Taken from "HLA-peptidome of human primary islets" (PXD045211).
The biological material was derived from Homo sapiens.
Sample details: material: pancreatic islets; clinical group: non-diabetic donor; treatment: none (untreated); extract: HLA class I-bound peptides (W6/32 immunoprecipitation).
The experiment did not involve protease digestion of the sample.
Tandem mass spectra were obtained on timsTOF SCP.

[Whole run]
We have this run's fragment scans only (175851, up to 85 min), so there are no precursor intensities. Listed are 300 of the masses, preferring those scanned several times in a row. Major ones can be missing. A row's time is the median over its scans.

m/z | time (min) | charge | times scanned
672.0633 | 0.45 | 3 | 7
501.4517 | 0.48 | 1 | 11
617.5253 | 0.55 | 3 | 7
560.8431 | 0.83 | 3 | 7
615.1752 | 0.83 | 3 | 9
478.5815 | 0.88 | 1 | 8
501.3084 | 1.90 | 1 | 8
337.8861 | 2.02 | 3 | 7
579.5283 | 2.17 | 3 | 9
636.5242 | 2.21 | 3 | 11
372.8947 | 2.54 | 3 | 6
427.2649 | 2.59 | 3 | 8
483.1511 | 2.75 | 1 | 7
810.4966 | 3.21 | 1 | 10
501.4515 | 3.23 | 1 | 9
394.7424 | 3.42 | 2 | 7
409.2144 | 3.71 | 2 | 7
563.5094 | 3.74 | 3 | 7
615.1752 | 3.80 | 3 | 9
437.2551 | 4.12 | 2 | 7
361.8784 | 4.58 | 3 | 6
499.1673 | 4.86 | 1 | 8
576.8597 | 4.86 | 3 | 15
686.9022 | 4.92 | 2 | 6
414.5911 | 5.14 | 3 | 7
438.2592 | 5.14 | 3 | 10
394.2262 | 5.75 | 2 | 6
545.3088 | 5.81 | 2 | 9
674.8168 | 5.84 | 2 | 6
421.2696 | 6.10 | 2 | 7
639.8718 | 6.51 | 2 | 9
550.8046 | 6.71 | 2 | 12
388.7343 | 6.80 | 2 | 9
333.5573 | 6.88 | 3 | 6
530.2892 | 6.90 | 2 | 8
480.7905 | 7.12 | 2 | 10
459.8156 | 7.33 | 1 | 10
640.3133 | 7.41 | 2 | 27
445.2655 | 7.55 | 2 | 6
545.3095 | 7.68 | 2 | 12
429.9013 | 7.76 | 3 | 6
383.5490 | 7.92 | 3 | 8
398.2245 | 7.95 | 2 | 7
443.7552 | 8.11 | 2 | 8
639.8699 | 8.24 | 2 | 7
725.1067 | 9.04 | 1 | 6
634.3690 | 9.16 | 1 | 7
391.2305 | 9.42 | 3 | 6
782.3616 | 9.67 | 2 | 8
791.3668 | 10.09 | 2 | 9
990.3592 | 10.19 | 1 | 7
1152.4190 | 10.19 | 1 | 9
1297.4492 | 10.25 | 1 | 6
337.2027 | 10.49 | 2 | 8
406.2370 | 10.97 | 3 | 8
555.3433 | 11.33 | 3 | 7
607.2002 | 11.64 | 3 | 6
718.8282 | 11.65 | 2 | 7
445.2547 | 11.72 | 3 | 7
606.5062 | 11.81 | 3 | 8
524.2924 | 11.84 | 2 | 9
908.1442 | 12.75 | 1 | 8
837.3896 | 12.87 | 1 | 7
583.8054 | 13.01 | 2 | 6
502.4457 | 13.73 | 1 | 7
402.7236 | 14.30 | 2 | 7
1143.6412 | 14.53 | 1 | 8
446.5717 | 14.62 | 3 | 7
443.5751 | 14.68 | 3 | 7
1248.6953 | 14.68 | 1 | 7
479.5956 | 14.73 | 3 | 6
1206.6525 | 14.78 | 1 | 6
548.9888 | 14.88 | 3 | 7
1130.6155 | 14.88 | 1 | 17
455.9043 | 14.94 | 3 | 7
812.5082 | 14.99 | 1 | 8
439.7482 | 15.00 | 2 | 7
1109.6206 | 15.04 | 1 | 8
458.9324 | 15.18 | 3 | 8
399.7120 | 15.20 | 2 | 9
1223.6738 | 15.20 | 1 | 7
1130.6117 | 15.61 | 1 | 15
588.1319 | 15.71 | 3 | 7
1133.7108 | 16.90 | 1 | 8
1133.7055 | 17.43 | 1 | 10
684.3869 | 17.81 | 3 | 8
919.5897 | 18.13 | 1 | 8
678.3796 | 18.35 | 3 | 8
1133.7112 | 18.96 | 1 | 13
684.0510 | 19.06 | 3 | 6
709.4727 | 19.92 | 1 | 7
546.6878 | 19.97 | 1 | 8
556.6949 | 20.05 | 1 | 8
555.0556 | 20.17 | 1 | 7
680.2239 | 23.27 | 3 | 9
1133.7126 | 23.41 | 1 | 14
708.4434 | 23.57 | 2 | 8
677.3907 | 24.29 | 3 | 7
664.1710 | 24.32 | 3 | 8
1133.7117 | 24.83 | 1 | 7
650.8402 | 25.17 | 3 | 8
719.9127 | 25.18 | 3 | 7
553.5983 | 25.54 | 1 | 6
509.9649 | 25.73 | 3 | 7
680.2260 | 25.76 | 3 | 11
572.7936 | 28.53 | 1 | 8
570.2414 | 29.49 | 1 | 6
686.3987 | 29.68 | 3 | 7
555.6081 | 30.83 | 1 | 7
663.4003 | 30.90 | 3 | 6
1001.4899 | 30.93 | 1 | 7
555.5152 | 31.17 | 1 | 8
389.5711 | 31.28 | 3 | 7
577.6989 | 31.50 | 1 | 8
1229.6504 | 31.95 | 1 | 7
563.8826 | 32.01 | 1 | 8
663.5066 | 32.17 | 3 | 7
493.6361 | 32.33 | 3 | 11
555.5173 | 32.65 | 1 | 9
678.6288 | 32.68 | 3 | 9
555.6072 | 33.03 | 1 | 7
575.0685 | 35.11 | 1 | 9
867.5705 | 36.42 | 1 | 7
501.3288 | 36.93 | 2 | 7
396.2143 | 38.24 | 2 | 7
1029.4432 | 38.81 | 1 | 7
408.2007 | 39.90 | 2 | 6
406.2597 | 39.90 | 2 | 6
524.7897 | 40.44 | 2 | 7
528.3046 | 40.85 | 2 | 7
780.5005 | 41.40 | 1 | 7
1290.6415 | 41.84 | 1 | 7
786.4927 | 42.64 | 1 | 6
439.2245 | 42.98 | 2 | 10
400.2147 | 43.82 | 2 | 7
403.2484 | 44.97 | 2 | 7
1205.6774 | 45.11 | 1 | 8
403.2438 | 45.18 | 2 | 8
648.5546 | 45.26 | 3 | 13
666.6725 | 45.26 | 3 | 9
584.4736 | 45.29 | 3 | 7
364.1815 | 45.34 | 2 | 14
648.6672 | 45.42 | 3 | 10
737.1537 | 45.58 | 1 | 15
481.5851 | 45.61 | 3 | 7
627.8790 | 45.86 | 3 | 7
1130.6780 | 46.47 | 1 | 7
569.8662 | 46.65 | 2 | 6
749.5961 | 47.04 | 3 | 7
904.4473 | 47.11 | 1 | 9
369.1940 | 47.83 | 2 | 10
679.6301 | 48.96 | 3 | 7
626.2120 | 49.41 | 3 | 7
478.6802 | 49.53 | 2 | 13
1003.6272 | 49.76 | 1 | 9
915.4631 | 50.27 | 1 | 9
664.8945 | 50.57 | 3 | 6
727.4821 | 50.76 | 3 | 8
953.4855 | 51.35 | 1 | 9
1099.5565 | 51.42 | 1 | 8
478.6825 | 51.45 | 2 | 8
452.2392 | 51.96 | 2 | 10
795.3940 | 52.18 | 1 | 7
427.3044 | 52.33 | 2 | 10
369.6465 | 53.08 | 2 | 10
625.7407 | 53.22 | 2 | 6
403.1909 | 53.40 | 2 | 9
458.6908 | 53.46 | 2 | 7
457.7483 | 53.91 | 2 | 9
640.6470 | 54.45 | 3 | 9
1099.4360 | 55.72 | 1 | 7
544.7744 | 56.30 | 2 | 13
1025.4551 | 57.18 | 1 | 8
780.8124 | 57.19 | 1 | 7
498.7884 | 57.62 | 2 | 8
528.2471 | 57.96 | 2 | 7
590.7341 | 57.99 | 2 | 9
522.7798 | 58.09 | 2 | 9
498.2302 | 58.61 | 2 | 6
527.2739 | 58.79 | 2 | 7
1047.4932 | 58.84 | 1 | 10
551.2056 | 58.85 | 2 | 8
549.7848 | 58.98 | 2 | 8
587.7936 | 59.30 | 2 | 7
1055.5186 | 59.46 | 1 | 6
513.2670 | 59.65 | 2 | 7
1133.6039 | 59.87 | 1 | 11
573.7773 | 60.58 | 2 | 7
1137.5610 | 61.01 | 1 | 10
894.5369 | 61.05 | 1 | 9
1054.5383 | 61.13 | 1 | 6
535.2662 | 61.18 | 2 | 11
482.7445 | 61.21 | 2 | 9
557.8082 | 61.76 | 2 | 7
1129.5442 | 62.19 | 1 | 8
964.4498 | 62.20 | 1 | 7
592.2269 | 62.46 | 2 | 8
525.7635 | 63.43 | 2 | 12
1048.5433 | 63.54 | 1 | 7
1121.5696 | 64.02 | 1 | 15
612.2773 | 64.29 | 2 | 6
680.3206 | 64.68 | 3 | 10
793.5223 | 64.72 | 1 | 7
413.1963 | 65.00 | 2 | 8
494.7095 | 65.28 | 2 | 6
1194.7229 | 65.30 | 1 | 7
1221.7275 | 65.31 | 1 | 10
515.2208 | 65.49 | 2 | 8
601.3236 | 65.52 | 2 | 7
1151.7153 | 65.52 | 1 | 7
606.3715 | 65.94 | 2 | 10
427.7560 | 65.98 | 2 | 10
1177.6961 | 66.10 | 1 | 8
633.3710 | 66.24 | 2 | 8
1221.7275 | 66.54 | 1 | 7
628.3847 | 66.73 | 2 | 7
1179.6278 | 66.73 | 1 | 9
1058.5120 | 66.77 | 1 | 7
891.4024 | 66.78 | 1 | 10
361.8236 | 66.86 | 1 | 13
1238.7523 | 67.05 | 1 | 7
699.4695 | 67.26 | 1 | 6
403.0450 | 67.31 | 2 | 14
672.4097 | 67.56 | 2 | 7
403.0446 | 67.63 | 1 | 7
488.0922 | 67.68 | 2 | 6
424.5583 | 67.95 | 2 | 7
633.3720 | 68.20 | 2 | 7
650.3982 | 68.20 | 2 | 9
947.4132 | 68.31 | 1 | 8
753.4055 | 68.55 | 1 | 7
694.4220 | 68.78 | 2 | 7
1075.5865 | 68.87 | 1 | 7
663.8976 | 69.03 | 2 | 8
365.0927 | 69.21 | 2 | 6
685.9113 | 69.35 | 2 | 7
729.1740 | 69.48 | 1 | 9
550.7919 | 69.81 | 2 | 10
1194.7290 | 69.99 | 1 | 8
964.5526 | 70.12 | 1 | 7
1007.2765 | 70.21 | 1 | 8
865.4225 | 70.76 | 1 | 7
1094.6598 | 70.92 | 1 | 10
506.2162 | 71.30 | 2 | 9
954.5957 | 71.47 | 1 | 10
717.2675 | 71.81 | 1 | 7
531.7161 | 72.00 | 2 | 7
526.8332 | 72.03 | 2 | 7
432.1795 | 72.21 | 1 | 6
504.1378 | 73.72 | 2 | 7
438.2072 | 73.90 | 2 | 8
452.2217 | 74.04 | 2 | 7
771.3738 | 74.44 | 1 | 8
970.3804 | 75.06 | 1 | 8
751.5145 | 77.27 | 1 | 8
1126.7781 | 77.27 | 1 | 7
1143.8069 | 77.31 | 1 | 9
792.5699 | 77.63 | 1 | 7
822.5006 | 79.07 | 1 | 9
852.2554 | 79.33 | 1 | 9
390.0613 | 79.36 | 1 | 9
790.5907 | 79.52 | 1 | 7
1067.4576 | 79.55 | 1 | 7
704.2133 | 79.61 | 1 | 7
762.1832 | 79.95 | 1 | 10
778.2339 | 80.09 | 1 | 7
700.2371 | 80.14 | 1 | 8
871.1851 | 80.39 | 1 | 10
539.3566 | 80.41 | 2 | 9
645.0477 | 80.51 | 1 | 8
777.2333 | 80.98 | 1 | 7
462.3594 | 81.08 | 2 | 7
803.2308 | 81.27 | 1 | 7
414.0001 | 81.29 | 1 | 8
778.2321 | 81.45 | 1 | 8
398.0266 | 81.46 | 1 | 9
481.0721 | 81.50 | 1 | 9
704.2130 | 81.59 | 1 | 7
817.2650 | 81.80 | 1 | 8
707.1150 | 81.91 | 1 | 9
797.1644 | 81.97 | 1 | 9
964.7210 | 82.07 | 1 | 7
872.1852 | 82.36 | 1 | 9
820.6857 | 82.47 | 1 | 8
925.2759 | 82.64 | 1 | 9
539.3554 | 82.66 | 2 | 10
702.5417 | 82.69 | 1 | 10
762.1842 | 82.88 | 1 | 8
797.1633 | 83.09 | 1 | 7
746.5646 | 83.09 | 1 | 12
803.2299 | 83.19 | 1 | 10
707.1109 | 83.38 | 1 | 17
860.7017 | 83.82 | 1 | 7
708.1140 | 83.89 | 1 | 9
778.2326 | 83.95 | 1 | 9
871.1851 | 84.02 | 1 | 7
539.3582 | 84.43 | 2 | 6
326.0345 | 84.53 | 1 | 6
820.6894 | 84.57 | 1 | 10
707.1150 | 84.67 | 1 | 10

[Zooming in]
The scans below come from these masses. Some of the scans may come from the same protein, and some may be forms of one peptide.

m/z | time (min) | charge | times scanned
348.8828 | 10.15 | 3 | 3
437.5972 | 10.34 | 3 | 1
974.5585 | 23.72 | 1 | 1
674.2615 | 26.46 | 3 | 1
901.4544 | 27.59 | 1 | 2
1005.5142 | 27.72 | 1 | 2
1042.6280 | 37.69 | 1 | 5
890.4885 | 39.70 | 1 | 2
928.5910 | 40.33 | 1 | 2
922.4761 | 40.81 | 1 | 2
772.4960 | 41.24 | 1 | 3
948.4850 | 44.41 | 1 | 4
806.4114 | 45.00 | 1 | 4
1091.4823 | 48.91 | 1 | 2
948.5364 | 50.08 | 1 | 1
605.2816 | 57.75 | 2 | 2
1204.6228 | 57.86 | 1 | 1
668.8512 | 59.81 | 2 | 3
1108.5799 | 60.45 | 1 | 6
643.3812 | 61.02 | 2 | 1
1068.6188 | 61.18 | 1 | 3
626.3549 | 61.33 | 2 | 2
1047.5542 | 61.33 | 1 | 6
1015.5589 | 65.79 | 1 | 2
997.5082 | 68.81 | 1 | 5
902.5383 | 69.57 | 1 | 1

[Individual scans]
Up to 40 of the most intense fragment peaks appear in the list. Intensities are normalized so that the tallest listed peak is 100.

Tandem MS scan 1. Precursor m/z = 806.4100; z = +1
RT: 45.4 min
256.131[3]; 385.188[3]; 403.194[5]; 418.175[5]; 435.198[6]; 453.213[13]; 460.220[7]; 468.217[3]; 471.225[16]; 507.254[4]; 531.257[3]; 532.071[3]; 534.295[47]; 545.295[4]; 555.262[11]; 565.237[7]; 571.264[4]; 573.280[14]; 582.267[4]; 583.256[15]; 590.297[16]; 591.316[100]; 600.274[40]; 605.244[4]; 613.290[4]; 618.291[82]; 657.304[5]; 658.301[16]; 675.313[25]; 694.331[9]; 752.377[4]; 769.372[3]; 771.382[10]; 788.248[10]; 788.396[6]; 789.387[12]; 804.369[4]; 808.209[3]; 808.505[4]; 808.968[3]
Candidate: SQGPTFGI
Reliability: 0.99
Protein: C-1-tetrahydrofolate synthase, cytoplasmic (MTHFD1, P11586)
Fragment annotation: 256.131 = internal GPT | 403.194 = internal GPTF | 453.213 = b5-H2O | 471.225 = b5 | 534.295 = y5 | 590.297 = a6 | 591.316 = y6 | 618.291 = b6 | 657.304 = b7-H2O | 675.313 = b7 | 788.396 = precursor-H2O | 789.387 = precursor-NH3

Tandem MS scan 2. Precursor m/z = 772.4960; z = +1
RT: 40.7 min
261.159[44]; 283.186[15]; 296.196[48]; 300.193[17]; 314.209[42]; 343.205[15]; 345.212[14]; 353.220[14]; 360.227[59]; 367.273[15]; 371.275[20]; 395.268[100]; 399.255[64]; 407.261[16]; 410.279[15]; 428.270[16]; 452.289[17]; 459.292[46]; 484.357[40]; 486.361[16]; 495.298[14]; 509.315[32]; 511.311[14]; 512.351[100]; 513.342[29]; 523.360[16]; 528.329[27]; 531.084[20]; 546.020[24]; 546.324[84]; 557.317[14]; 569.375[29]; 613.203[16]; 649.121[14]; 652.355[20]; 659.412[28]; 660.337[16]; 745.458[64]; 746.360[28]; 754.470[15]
Candidate: LLSVVGGK
Reliability: 0.99
Protein: Claudin-4 (CLDN4, O14493) (or a close relative)
Fragment annotation: 261.159 = y3 | 300.193 = internal LSV | 314.209 = b3 | 343.205 = y4-NH3 | 360.227 = y4 | 395.268 = b4-H2O | 459.292 = y5 | 484.357 = a5 | 512.351 = b5 | 528.329 = y6-H2O | 546.324 = y6 | 569.375 = b6 | 659.412 = y7 | 754.470 = precursor-H2O

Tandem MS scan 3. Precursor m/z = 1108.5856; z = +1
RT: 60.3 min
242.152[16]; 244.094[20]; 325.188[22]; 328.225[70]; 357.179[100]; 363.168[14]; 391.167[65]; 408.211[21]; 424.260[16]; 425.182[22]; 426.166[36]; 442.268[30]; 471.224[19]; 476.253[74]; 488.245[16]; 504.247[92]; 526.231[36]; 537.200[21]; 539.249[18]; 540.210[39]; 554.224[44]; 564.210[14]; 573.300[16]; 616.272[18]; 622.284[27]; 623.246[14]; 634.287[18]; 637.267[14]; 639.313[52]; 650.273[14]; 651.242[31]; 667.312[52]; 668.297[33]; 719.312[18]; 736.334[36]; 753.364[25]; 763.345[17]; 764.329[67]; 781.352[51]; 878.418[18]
Candidate: IQDFYNPLV
Reliability: 0.99
Protein: Claudin-4 (CLDN4, O14493) (or a close relative)
Fragment annotation: 242.152 = b2 | 325.188 = internal NPL | 328.225 = y3 | 357.179 = b3 | 391.167 = internal QDF | 424.260 = y4-H2O | 425.182 = internal FYN | 426.166 = internal DFY | 442.268 = y4 | 476.253 = a4 | 504.247 = b4 | 540.210 = internal DFYN | 554.224 = internal QDFY | 639.313 = a5 | 667.312 = b5 | 753.364 = a6 | 763.345 = b6-H2O | 764.329 = b6-NH3 | 781.352 = b6 | 878.418 = b7

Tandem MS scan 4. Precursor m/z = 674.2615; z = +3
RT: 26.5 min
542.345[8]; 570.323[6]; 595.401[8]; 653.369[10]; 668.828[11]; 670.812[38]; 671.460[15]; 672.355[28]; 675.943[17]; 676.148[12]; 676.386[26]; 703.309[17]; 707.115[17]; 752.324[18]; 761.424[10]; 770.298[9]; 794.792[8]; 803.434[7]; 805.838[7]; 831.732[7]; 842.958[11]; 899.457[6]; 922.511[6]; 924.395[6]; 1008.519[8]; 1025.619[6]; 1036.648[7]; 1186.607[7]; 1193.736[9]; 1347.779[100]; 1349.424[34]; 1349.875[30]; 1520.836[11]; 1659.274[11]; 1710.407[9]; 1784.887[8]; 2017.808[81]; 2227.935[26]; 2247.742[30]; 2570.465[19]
Candidate: not identified

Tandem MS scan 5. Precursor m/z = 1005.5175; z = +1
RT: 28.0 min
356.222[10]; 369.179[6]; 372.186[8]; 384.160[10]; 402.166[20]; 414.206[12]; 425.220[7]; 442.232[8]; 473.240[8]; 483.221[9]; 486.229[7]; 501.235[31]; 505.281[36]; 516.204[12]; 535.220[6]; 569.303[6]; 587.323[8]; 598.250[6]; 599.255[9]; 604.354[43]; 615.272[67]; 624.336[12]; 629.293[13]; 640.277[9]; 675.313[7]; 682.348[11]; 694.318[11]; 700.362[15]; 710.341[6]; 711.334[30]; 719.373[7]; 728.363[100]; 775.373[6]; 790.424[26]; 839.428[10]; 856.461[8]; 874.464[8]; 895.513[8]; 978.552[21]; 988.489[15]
Candidate: SQADVNLKM
Reliability: 0.99
Protein: Protein rogdi homolog (ROGDI, Q9GZN7)
Fragment annotation: 402.166 = b4 | 414.206 = internal QADV | 442.232 = internal DVNL | 473.240 = a5 | 483.221 = b5-H2O | 501.235 = b5 | 505.281 = y4 | 587.323 = y5-NH3 | 598.250 = b6-NH3 | 604.354 = y5 | 700.362 = a7 | 711.334 = b7-NH3 | 728.363 = b7 | 790.424 = y7 | 839.428 = b8-NH3 | 856.461 = b8 | 988.489 = precursor-NH3

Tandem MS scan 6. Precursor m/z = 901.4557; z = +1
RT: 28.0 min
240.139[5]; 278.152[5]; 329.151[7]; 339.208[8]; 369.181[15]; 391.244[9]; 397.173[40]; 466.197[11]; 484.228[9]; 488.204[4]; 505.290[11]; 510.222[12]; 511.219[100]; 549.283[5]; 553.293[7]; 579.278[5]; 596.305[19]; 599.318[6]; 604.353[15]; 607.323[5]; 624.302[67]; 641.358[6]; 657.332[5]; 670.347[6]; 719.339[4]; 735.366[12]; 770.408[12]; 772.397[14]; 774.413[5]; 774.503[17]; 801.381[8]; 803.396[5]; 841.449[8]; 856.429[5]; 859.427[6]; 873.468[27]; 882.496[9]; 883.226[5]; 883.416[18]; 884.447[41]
Against scan 5, the neutral mass is about 104.06 Da lighter. The peaks in common include scan 5's y4 and y5. Shifted by that mass: that scan's b5 to 397.173 (b4 here), b7 to 624.302 (b6 here).
Candidate: (pyro)-QADVNLKM
Reliability: 0.90
Protein: Protein rogdi homolog (ROGDI, Q9GZN7)
Fragment annotation: 278.152 = y2 | 329.151 = internal DVN | 369.181 = a4 | 391.244 = y3 | 397.173 = b4 | 505.290 = y4 | 511.219 = b5 | 596.305 = a6 | 604.353 = y5 | 624.302 = b6 | 735.366 = b7-NH3 | 772.397 = y7-H2O | 884.447 = precursor-NH3

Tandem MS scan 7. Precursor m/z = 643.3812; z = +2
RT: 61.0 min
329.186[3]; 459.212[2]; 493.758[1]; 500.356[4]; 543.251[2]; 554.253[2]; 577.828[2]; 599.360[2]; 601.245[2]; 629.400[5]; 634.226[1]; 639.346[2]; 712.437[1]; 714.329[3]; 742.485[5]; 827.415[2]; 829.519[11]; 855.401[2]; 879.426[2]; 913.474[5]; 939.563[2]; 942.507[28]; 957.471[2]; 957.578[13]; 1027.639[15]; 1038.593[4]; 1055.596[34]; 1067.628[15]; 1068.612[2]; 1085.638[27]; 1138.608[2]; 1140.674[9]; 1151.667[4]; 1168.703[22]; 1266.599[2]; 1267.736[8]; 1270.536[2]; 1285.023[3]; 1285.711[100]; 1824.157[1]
Candidate: SIQQSIERLLV
Reliability: 0.99
Protein: NHP2-like protein 1 (SNU13, P55769)
Fragment annotation: 329.186 = b3 | 500.356 = y4 | 629.400 = y5 | 639.346 = b6-H2O | 742.485 = y6 | 829.519 = y7 | 939.563 = y8-H2O | 942.507 = b8 | 957.578 = y8 | 1055.596 = b9 | 1067.628 = y9-H2O | 1068.612 = y9-NH3 | 1085.638 = y9 | 1151.667 = b10-NH3

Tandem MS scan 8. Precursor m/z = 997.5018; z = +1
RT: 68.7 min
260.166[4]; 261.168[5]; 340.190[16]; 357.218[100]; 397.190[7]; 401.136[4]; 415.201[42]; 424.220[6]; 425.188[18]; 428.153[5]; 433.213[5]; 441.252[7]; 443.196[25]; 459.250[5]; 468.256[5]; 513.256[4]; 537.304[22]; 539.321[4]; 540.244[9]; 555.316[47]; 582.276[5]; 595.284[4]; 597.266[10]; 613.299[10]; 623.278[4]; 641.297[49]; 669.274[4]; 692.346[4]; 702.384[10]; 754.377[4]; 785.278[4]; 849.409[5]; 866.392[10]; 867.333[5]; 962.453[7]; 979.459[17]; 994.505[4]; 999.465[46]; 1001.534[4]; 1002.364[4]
Candidate: (pyro)-QPSFPTPQL
Reliability: 0.99
Protein: Bromo adjacent homology domain-containing 1 protein (BAHD1, Q8TBE0)
Fragment annotation: 260.166 = y2 | 357.218 = y3 | 415.201 = a4 | 424.220 = internal PTPQ | 425.188 = b4-H2O | 433.213 = internal SFPT | 443.196 = b4 | 537.304 = y5-H2O | 540.244 = b5 | 555.316 = y5 | 613.299 = a6 | 623.278 = b6-H2O | 641.297 = b6 | 702.384 = y6 | 849.409 = b8-NH3 | 866.392 = b8

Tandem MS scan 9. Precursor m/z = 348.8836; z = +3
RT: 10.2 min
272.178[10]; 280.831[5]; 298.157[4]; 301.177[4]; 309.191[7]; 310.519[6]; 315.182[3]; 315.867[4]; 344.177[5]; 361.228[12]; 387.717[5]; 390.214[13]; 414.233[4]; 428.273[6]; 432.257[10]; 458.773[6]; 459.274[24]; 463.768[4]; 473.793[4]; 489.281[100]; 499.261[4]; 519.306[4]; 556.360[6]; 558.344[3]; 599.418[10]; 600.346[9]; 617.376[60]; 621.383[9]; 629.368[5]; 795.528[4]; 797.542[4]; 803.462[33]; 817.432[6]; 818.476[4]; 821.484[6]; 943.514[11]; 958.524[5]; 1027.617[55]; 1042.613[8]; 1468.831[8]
Candidate: KLWKGARSV
Reliability: 0.99
Protein: E3 ubiquitin-protein ligase UBR2 (UBR2, Q8IWV8)
Fragment annotation: 309.191 = y6++ | 315.182 = internal WK | 361.228 = y3 | 428.273 = b3 | 432.257 = y4 | 458.773 = y8++ | 489.281 = y5 | 556.360 = b4 | 600.346 = y6-NH3 | 617.376 = y6 | 803.462 = y7

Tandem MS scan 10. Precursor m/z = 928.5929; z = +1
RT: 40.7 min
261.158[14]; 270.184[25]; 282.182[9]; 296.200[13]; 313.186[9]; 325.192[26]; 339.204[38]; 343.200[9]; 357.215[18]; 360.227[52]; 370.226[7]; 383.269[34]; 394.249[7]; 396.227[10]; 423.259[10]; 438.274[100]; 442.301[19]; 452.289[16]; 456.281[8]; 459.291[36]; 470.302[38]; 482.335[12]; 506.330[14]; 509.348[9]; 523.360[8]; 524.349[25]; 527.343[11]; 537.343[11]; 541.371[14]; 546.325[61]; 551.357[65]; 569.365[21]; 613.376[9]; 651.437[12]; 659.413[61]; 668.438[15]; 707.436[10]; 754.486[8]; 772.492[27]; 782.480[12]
Against scan 2, this peptide measures about 156.10 Da heavier. Recurring here: that scan's y3, y4, y5, y6 and y7. Shifted by that mass: scan 2's b3 to 470.302 (b5 here), b5 to 668.438 (b7 here).
Candidate: GVLLSVVGGK
Reliability: 0.99
Protein: Claudin-4 (CLDN4, O14493)
Fragment annotation: 261.158 = y3 | 270.184 = b3 | 313.186 = internal VVGG | 343.200 = internal SVVG | 360.227 = y4 | 383.269 = b4 | 442.301 = a5 | 452.289 = b5-H2O | 459.291 = y5 | 470.302 = b5 | 541.371 = a6 | 546.325 = y6 | 551.357 = b6-H2O | 569.365 = b6 | 659.413 = y7 | 668.438 = b7 | 707.436 = b8-H2O | 754.486 = y8-H2O | 772.492 = y8 | 782.480 = b9

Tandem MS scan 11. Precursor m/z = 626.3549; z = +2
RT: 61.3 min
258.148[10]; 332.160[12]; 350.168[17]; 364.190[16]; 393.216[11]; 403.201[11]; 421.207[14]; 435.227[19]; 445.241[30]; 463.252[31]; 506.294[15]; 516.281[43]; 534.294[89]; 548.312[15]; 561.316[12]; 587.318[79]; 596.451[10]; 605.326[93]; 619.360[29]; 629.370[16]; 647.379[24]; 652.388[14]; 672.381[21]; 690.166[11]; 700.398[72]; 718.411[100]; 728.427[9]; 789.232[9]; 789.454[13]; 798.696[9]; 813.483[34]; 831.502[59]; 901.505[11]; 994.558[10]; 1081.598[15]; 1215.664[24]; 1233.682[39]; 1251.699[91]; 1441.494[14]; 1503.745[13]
Candidate: YASVIALLGITM
Reliability: 0.99
Protein: Sodium/glucose cotransporter 2 (SLC5A2, P31639)
Fragment annotation: 258.148 = internal ASV | 364.190 = y3 | 393.216 = a4 | 403.201 = b4-H2O | 421.207 = b4 | 506.294 = a5 | 516.281 = b5-H2O | 534.294 = b5 | 587.318 = b6-H2O | 605.326 = b6 | 629.370 = y6-H2O | 647.379 = y6 | 700.398 = b7-H2O | 718.411 = b7 | 813.483 = b8-H2O | 831.502 = b8 | 1251.699 = precursor

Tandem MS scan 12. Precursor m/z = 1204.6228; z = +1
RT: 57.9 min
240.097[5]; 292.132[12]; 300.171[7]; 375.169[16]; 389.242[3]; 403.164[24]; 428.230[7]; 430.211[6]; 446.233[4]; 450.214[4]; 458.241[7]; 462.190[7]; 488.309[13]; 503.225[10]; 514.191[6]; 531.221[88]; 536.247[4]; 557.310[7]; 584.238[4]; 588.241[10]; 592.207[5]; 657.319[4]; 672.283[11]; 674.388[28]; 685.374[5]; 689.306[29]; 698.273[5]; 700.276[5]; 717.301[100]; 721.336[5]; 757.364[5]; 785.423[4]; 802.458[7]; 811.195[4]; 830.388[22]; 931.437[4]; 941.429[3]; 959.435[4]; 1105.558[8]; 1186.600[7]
Candidate: (pyro)-QQYQWLEKV
Reliability: 0.99
Protein: Proteasome assembly chaperone 1 (PSMG1, O95456)
Fragment annotation: 240.097 = b2 | 292.132 = internal QY | 300.171 = internal WL | 375.169 = a3 | 403.164 = b3 | 428.230 = internal QWL | 488.309 = y4 | 503.225 = a4 | 514.191 = b4-NH3 | 531.221 = b4 | 557.310 = internal WLEK | 674.388 = y5 | 689.306 = a5 | 700.276 = b5-NH3 | 717.301 = b5 | 785.423 = y6-NH3 | 802.458 = y6 | 830.388 = b6 | 931.437 = a7 | 941.429 = b7-H2O | 959.435 = b7 | 1186.600 = precursor-H2O

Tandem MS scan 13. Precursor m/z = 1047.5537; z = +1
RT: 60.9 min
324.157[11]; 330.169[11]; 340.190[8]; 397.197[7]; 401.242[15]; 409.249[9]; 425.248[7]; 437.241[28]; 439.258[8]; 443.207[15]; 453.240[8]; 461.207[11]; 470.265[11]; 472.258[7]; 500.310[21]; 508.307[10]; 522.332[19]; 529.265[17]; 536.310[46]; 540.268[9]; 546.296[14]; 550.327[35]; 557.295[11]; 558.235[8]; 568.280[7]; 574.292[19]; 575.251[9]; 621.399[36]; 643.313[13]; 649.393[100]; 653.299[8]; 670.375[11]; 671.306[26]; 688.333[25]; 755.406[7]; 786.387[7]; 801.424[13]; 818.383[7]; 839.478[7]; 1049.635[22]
Candidate: MLSELNLEV
Reliability: 0.99
Protein: Kinesin-like protein KIFC3 (KIFC3, Q9BVG8)
Fragment annotation: 443.207 = b4-H2O | 461.207 = b4 | 546.296 = a5 | 574.292 = b5 | 671.306 = b6-NH3 | 688.333 = b6 | 786.387 = y7-NH3 | 801.424 = b7

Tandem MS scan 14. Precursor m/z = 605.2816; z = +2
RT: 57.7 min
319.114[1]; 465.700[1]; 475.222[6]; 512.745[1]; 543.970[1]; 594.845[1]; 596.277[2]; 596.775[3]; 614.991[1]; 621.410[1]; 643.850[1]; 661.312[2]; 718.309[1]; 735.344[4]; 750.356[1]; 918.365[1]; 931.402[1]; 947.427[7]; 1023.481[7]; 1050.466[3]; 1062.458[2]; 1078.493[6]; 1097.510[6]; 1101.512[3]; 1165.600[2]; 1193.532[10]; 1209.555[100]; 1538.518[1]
Candidate: WPQHWPDML
Reliability: 0.99
Protein: Exportin-5 (XPO5, Q9HAV4)
Fragment annotation: 465.700 = b7-NH3++ | 475.222 = y4 | 596.277 = precursor-H2O++ | 596.775 = precursor-NH3++ | 661.312 = y5 | 718.309 = b5-NH3 | 735.344 = b5 | 947.427 = b7 | 1023.481 = y8 | 1209.555 = precursor

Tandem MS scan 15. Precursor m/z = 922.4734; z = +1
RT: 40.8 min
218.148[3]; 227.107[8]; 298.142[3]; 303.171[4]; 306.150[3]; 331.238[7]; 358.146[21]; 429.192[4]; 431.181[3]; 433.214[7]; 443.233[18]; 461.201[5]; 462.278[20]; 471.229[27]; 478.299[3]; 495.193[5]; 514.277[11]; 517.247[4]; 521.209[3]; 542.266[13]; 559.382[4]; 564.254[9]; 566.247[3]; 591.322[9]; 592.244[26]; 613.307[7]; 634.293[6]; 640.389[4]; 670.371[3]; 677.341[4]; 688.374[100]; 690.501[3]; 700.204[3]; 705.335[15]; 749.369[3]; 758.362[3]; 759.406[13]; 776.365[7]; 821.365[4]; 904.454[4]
Candidate: YAPEMLAK
Reliability: 0.99
Protein: Exportin-5 (XPO5, Q9HAV4)
Fragment annotation: 218.148 = y2 | 227.107 = internal PE | 298.142 = internal APE | 331.238 = y3 | 358.146 = internal PEM | 433.214 = a4 | 461.201 = b4 | 462.278 = y4 | 471.229 = internal PEML | 542.266 = internal PEMLA | 564.254 = a5 | 591.322 = y5 | 592.244 = b5 | 670.371 = y6-H2O | 677.341 = a6 | 688.374 = y6 | 705.335 = b6 | 758.362 = b7-H2O | 759.406 = y7 | 776.365 = b7 | 904.454 = precursor-H2O

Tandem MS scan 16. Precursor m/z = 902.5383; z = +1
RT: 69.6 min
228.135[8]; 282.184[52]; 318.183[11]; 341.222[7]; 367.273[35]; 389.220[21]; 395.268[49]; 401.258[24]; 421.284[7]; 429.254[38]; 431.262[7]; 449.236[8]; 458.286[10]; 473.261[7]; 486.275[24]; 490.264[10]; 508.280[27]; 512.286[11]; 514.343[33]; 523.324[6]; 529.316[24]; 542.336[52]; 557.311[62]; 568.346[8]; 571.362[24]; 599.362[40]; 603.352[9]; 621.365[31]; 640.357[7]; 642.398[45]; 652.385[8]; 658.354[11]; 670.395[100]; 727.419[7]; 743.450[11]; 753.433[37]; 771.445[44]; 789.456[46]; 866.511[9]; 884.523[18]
Candidate: LPALFGATL
Reliability: 0.99
Protein: E3 ubiquitin-protein ligase RNF167 (RNF167, Q9H6Y7)
Fragment annotation: 282.184 = b3 | 318.183 = internal LFG | 367.273 = a4 | 389.220 = internal ALFG | 395.268 = b4 | 429.254 = internal PALF | 486.275 = internal PALFG | 490.264 = y5-H2O | 508.280 = y5 | 514.343 = a5 | 542.336 = b5 | 557.311 = internal PALFGA | 571.362 = a6 | 599.362 = b6 | 603.352 = y6-H2O | 621.365 = y6 | 642.398 = a7 | 652.385 = b7-H2O | 670.395 = b7 | 743.450 = a8 | 753.433 = b8-H2O | 771.445 = b8 | 789.456 = y8 | 884.523 = precursor-H2O

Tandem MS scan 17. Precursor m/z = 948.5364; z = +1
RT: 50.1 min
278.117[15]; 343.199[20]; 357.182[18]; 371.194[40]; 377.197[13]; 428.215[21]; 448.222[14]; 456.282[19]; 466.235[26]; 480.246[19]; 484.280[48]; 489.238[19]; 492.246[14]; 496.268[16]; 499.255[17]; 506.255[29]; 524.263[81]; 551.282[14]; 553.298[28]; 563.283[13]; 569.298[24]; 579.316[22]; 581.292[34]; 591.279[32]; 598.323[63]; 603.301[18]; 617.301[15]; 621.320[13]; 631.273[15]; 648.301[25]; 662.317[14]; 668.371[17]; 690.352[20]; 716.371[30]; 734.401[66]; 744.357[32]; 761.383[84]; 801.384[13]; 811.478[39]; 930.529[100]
Candidate: HPAAFPLPV
Reliability: 0.99
Protein: E3 ubiquitin-protein ligase RNF167 (RNF167, Q9H6Y7)
Fragment annotation: 377.197 = b4 | 496.268 = a5 | 506.255 = b5-H2O | 524.263 = b5 | 603.301 = b6-H2O | 621.320 = b6 | 734.401 = b7 | 811.478 = y8 | 930.529 = precursor-H2O

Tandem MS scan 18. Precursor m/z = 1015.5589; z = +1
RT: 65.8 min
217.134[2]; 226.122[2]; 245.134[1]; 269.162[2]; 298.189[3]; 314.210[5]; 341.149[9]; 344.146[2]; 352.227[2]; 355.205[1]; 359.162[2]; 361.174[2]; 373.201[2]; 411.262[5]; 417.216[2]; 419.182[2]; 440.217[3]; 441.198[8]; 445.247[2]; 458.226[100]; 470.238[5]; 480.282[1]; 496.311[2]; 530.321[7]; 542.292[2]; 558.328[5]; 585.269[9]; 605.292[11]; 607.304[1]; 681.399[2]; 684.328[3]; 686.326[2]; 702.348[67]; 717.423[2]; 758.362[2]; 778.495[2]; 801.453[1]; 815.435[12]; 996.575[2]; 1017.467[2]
Candidate: SLLPFPQDV
Reliability: 0.99
Protein: Aryl hydrocarbon receptor (AHR, P35869)
Fragment annotation: 217.134 = internal PF-CO | 226.122 = internal PQ | 245.134 = internal PF | 314.210 = b3 | 341.149 = internal PQD | 361.174 = y3 | 411.262 = b4 | 440.217 = y4-H2O | 441.198 = y4-NH3 | 458.226 = y4 | 470.238 = internal PFPQ | 558.328 = b5 | 585.269 = internal PFPQD | 605.292 = y5 | 684.328 = y6-H2O | 702.348 = y6 | 815.435 = y7

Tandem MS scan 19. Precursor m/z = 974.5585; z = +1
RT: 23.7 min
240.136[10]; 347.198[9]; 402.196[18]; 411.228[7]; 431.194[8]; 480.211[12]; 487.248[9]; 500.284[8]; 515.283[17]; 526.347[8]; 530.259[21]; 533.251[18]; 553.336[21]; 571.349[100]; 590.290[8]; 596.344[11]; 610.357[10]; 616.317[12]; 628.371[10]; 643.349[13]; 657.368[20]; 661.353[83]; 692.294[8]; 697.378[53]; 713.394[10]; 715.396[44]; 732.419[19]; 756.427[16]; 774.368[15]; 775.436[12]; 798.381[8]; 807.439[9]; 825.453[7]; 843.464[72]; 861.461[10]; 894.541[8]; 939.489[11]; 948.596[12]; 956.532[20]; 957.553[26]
Candidate: VTIKEGSQL
Reliability: 0.99
Protein: NHP2-like protein 1 (SNU13, P55769)
Fragment annotation: 347.198 = y3 | 402.196 = internal KEGS | 533.251 = y5 | 553.336 = b5-H2O | 571.349 = b5 | 610.357 = b6-H2O | 628.371 = b6 | 643.349 = y6-H2O | 661.353 = y6 | 697.378 = b7-H2O | 715.396 = b7 | 756.427 = y7-H2O | 825.453 = b8-H2O | 843.464 = b8 | 956.532 = precursor-H2O | 957.553 = precursor-NH3

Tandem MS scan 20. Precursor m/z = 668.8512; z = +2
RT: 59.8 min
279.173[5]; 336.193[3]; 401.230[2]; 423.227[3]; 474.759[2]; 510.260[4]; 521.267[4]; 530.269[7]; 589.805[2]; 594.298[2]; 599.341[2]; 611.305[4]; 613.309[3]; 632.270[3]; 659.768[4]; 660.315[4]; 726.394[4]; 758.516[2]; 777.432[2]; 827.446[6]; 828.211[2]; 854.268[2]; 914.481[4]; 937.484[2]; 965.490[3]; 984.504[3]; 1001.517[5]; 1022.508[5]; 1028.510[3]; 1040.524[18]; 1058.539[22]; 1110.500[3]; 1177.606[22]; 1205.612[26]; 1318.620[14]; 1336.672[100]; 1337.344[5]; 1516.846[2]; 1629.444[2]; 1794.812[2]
Candidate: RPFPDLTSSGFL
Reliability: 0.99
Protein: Aryl hydrocarbon receptor (AHR, P35869)
Fragment annotation: 279.173 = y2 | 336.193 = y3 | 401.230 = b3 | 423.227 = y4 | 510.260 = y5 | 521.267 = b10-NH3++ | 594.298 = b11-H2O++ | 611.305 = y6 | 613.309 = b5 | 726.394 = b6 | 827.446 = b7 | 914.481 = b8 | 984.504 = b9-NH3 | 1001.517 = b9 | 1040.524 = b10-H2O | 1058.539 = b10 | 1177.606 = a11 | 1205.612 = b11

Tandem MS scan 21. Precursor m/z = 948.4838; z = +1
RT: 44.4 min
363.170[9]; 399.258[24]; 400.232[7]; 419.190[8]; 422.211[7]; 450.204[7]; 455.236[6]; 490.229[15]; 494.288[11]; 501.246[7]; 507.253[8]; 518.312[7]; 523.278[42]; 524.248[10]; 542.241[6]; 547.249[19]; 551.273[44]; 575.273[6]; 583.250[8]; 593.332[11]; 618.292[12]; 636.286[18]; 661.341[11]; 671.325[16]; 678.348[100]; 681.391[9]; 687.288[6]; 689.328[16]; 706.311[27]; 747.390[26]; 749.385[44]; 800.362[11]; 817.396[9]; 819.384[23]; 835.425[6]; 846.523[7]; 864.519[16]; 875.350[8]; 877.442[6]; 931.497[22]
Candidate: AQAPSSFQL
Reliability: 0.90
Competing matches: AQLNDFLQ (0.05)
Different peptides fit this precursor.
Protein: C-1-tetrahydrofolate synthase, cytoplasmic (MTHFD1, P11586)
Fragment annotation (first sequence): 363.170 = internal SFQ | 419.190 = internal PSSF | 450.204 = internal SSFQ | 524.248 = b6-H2O | 547.249 = internal PSSFQ | 661.341 = a7 | 671.325 = b7-H2O | 678.348 = y6 | 689.328 = b7 | 749.385 = y7 | 800.362 = b8-NH3 | 817.396 = b8 | 877.442 = y8

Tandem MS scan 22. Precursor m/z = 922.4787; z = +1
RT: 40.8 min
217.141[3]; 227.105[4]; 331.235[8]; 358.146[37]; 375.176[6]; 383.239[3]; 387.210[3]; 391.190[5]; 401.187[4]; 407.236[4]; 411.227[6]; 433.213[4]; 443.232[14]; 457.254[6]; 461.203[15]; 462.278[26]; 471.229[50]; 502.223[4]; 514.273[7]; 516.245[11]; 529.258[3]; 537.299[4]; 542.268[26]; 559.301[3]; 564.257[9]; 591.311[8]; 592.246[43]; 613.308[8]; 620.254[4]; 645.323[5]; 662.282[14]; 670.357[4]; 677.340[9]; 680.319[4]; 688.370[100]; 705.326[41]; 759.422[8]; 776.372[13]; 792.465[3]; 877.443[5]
The same precursor as scan 15 and at about the same time. Recurring here: scan 15's b5, b6, b7, y3, y4, y5, y6 and y7.
Candidate: YAPEMLAK
Reliability: 0.99
Protein: Exportin-5 (XPO5, Q9HAV4)
Fragment annotation: 227.105 = internal PE | 331.235 = y3 | 358.146 = internal PEM | 433.213 = a4 | 461.203 = b4 | 462.278 = y4 | 471.229 = internal PEML | 542.268 = internal PEMLA | 564.257 = a5 | 591.311 = y5 | 592.246 = b5 | 670.357 = y6-H2O | 677.340 = a6 | 688.370 = y6 | 705.326 = b6 | 759.422 = y7 | 776.372 = b7

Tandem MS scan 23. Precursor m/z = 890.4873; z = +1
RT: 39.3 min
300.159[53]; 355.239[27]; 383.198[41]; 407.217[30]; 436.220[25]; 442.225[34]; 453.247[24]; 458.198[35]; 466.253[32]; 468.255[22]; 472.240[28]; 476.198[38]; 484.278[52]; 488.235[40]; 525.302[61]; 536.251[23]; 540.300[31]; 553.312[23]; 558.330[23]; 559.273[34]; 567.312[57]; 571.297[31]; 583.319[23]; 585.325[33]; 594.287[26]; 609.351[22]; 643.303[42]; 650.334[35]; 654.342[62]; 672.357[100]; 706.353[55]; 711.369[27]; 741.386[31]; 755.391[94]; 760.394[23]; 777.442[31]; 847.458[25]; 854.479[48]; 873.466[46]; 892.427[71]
Candidate: AILGETSTV
Reliability: 0.99
Protein: NF-kappa-B inhibitor beta (NFKBIB, Q15653)
Fragment annotation: 300.159 = internal LGE | 355.239 = b4 | 407.217 = y4 | 466.253 = b5-H2O | 484.278 = b5 | 536.251 = y5 | 567.312 = b6-H2O | 585.325 = b6 | 654.342 = b7-H2O | 672.357 = b7 | 706.353 = y7 | 755.391 = b8-H2O | 873.466 = precursor-NH3

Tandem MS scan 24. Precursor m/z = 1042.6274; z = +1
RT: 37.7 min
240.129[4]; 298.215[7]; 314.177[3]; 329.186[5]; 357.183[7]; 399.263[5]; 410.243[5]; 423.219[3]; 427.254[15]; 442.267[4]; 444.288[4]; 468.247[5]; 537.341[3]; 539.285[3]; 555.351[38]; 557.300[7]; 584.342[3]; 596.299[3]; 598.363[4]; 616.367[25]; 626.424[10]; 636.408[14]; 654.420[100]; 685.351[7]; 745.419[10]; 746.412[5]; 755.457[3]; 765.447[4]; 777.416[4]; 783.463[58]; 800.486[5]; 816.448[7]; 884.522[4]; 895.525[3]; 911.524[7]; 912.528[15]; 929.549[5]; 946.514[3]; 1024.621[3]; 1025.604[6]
Candidate: LLAEKVEQL
Reliability: 0.99
Protein: Dolichyl-diphosphooligosaccharide--protein glycosyltransferase subunit TUSC3 (TUSC3, Q13454)
Fragment annotation: 298.215 = b3 | 314.177 = internal LAE | 329.186 = internal AEK | 357.183 = internal VEQ | 399.263 = a4 | 427.254 = b4 | 442.267 = internal LAEK | 537.341 = b5-H2O | 555.351 = b5 | 598.363 = y5-H2O | 616.367 = y5 | 626.424 = a6 | 636.408 = b6-H2O | 654.420 = b6 | 745.419 = y6 | 746.412 = y6 M+1 | 755.457 = a7 | 765.447 = b7-H2O | 783.463 = b7 | 816.448 = y7 | 911.524 = b8

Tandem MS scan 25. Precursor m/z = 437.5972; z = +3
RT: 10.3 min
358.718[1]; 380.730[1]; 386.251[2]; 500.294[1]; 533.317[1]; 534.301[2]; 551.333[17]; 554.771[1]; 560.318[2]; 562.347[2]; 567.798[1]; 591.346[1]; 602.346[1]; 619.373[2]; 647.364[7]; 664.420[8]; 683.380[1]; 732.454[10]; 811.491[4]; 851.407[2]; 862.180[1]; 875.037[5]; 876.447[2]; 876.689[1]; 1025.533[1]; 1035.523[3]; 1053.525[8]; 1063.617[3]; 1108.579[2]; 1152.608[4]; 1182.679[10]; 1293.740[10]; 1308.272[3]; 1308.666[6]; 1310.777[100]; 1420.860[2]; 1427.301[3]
Candidate: RTKNFIFRTK
Reliability: 0.99
Protein: Aryl hydrocarbon receptor (AHR, P35869)
Fragment annotation: 380.730 = b6++ | 386.251 = b3 | 500.294 = b4 | 533.317 = y4-H2O | 534.301 = y4-NH3 | 551.333 = y4 | 619.373 = a5 | 647.364 = b5 | 664.420 = y5 | 811.491 = y6 | 1063.617 = b8 | 1310.777 = precursor

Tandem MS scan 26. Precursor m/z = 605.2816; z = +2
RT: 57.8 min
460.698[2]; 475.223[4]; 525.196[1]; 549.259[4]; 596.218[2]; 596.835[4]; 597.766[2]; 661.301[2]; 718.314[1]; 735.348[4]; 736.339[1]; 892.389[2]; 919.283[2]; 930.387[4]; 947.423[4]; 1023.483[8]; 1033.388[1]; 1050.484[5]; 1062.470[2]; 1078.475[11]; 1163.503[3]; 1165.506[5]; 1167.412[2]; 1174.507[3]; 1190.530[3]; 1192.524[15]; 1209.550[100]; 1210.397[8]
The same precursor as scan 14 and at about the same time. The peaks in common include that scan's b5, b7, y4, y5 and y8.
Candidate: WPQHWPDML
Reliability: 0.99
Protein: Exportin-5 (XPO5, Q9HAV4)
Fragment annotation: 475.223 = y4 | 549.259 = b4 | 661.301 = y5 | 718.314 = b5-NH3 | 735.348 = b5 | 736.339 = b5 M+1 | 930.387 = b7-NH3 | 947.423 = b7 | 1023.483 = y8 | 1078.475 = b8 | 1209.550 = precursor

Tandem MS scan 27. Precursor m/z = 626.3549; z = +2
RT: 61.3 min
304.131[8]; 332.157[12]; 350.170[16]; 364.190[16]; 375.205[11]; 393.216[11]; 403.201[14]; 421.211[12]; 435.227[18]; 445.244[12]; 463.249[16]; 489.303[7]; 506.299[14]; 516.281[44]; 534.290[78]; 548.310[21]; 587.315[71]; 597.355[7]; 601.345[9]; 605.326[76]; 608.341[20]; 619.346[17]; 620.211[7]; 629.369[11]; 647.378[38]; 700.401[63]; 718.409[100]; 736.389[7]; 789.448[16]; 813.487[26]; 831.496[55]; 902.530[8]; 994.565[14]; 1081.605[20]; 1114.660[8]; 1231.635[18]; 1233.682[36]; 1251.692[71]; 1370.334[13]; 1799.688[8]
Same precursor as scan 11 and at about the same time. Shared peaks include scan 11's b4, b5, b6, b7, b8, y3 and y6.
Candidate: YASVIALLGITM
Reliability: 0.99
Protein: Sodium/glucose cotransporter 2 (SLC5A2, P31639)
Fragment annotation: 304.131 = b3-H2O | 364.190 = y3 | 393.216 = a4 | 403.201 = b4-H2O | 421.211 = b4 | 506.299 = a5 | 516.281 = b5-H2O | 534.290 = b5 | 587.315 = b6-H2O | 605.326 = b6 | 629.369 = y6-H2O | 647.378 = y6 | 700.401 = b7-H2O | 718.409 = b7 | 813.487 = b8-H2O | 831.496 = b8 | 1251.692 = precursor

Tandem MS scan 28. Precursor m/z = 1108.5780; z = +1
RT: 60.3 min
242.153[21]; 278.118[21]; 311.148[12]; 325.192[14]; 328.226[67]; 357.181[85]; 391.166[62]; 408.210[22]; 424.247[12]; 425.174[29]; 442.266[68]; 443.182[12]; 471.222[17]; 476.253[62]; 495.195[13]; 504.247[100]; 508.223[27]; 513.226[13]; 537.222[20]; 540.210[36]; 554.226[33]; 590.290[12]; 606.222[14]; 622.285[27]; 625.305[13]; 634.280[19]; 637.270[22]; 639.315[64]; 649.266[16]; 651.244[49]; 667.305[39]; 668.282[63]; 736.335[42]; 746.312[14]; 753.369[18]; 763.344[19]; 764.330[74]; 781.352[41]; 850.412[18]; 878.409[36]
The same precursor as scan 3 and at about the same time. Shared peaks include scan 3's b2, b3, b4, b5, b6, b7, y3 and y4.
Candidate: IQDFYNPLV
Reliability: 0.99
Protein: Claudin-4 (CLDN4, O14493) (or a close relative)
Fragment annotation: 242.153 = b2 | 278.118 = internal YN | 325.192 = internal NPL | 328.226 = y3 | 357.181 = b3 | 391.166 = internal QDF | 442.266 = y4 | 476.253 = a4 | 504.247 = b4 | 540.210 = internal DFYN | 554.226 = internal QDFY | 639.315 = a5 | 667.305 = b5 | 753.369 = a6 | 763.344 = b6-H2O | 764.330 = b6-NH3 | 781.352 = b6 | 850.412 = y7-NH3 | 878.409 = b7

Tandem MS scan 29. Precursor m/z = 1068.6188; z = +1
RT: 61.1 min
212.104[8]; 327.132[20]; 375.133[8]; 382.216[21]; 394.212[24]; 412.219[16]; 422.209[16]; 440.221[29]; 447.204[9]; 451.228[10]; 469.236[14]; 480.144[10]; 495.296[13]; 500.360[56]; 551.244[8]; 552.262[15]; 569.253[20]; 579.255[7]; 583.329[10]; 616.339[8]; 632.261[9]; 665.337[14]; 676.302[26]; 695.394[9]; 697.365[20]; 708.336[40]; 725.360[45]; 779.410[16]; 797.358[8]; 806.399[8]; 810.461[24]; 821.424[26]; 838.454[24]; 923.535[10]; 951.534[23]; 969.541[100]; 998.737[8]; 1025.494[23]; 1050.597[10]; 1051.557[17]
Relative to scan 7, the neutral mass is about 217.14 Da lighter. Shared peaks include scan 7's y4. Moved by the same mass: scan 7's b8 to 725.360 (b6 here), b9 to 838.454 (b7 here).
Candidate: (pyro)-QQSIERLLV
Reliability: 0.99
Protein: NHP2-like protein 1 (SNU13, P55769)
Fragment annotation: 212.104 = a2 | 327.132 = b3 | 412.219 = a4 | 422.209 = b4-H2O | 440.221 = b4 | 500.360 = y4 | 551.244 = b5-H2O | 569.253 = b5 | 697.365 = a6 | 708.336 = b6-NH3 | 725.360 = b6 | 810.461 = a7 | 821.424 = b7-NH3 | 838.454 = b7 | 923.535 = a8 | 951.534 = b8 | 1050.597 = precursor-H2O | 1051.557 = precursor-NH3

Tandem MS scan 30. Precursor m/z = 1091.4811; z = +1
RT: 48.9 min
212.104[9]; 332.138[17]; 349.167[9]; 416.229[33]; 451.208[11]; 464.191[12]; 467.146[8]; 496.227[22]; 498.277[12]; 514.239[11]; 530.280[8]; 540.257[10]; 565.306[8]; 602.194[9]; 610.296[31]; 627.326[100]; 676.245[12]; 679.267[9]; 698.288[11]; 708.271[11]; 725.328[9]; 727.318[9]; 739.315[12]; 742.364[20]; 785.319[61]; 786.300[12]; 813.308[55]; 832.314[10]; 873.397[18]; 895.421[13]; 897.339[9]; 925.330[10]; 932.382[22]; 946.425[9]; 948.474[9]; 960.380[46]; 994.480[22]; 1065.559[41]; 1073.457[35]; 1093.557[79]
Candidate: SMMDPNHFL
Reliability: 0.99
Protein: E3 ubiquitin-protein ligase UBR2 (UBR2, Q8IWV8)
Fragment annotation: 212.104 = internal PN | 349.167 = internal PNH | 416.229 = y3 | 464.191 = internal DPNH | 496.227 = internal PNHF | 530.280 = y4 | 610.296 = y5-NH3 | 627.326 = y5 | 676.245 = b6 | 725.328 = y6-NH3 | 742.364 = y6 | 785.319 = a7 | 813.308 = b7 | 873.397 = y7 | 932.382 = a8 | 960.380 = b8 | 1073.457 = precursor-H2O

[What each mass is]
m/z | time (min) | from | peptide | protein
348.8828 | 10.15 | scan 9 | KLWKGARSV | UBR2
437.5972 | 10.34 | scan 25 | RTKNFIFRTK | AHR
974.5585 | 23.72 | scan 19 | VTIKEGSQL | SNU13
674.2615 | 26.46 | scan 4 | unknown | -
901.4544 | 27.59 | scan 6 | (pyro)-QADVNLKM | ROGDI
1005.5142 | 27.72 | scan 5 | SQADVNLKM | ROGDI
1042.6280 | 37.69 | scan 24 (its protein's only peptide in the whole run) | LLAEKVEQL | TUSC3 (rests on one peptide)
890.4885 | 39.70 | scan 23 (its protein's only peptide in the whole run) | AILGETSTV | NFKBIB (rests on one peptide)
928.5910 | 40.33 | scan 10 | GVLLSVVGGK | CLDN4
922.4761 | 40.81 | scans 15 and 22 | YAPEMLAK | XPO5
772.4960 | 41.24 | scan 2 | LLSVVGGK | CLDN4 (or a close relative)
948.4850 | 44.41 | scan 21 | AQAPSSFQL | MTHFD1
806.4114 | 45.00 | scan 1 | SQGPTFGI | MTHFD1
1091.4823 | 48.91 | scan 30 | SMMDPNHFL | UBR2
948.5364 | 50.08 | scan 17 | HPAAFPLPV | RNF167
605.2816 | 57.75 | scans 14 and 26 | WPQHWPDML | XPO5
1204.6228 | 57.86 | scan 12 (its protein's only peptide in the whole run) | (pyro)-QQYQWLEKV | PSMG1 (rests on one peptide)
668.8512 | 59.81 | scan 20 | RPFPDLTSSGFL | AHR
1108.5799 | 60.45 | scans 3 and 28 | IQDFYNPLV | CLDN4 (or a close relative)
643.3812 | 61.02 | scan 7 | SIQQSIERLLV | SNU13
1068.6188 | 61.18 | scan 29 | (pyro)-QQSIERLLV | SNU13
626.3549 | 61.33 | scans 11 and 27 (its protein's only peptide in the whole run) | YASVIALLGITM | SLC5A2 (rests on one peptide)
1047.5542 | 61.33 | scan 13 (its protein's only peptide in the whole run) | MLSELNLEV | KIFC3 (rests on one peptide)
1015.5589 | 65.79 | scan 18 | SLLPFPQDV | AHR
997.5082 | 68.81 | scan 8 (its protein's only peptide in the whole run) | (pyro)-QPSFPTPQL | BAHD1 (rests on one peptide)
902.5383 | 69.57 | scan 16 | LPALFGATL | RNF167

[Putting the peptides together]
- Scans 1 and 21: 2 peptides of C-1-tetrahydrofolate synthase, cytoplasmic (MTHFD1, P11586). These scans cover residues 413-420 and 806-814 of its 935 residues.
- Scans 2, 3, 10 and 28: 3 peptides of Claudin-4 (CLDN4, O14493). These scans cover residues 94-103 and 144-152 of its 209 residues. 2 of the peptides could also come from a close relative.
- Scans 5 and 6: 2 peptides of Protein rogdi homolog (ROGDI, Q9GZN7). These scans cover residues 83-91 of its 287 residues.
- Scans 7, 19 and 29: 3 peptides of NHP2-like protein 1 (SNU13, P55769). These scans cover residues 104-112 and 118-128 of its 128 residues.
- Scans 9 and 30: 2 peptides of E3 ubiquitin-protein ligase UBR2 (UBR2, Q8IWV8). These scans cover residues 361-369 and 703-711 of its 1755 residues.
- Scans 14, 15, 22 and 26: 2 peptides of Exportin-5 (XPO5, Q9HAV4). These scans cover residues 128-136 and 787-794 of its 1204 residues.
- Scans 16 and 17: 2 peptides of E3 ubiquitin-protein ligase RNF167 (RNF167, Q9H6Y7). These scans cover residues 2-10 and 41-49 of its 350 residues.
- Scans 18, 20 and 25: 3 peptides of Aryl hydrocarbon receptor (AHR, P35869). These scans cover residues 52-60, 281-290 and 837-848 of its 848 residues.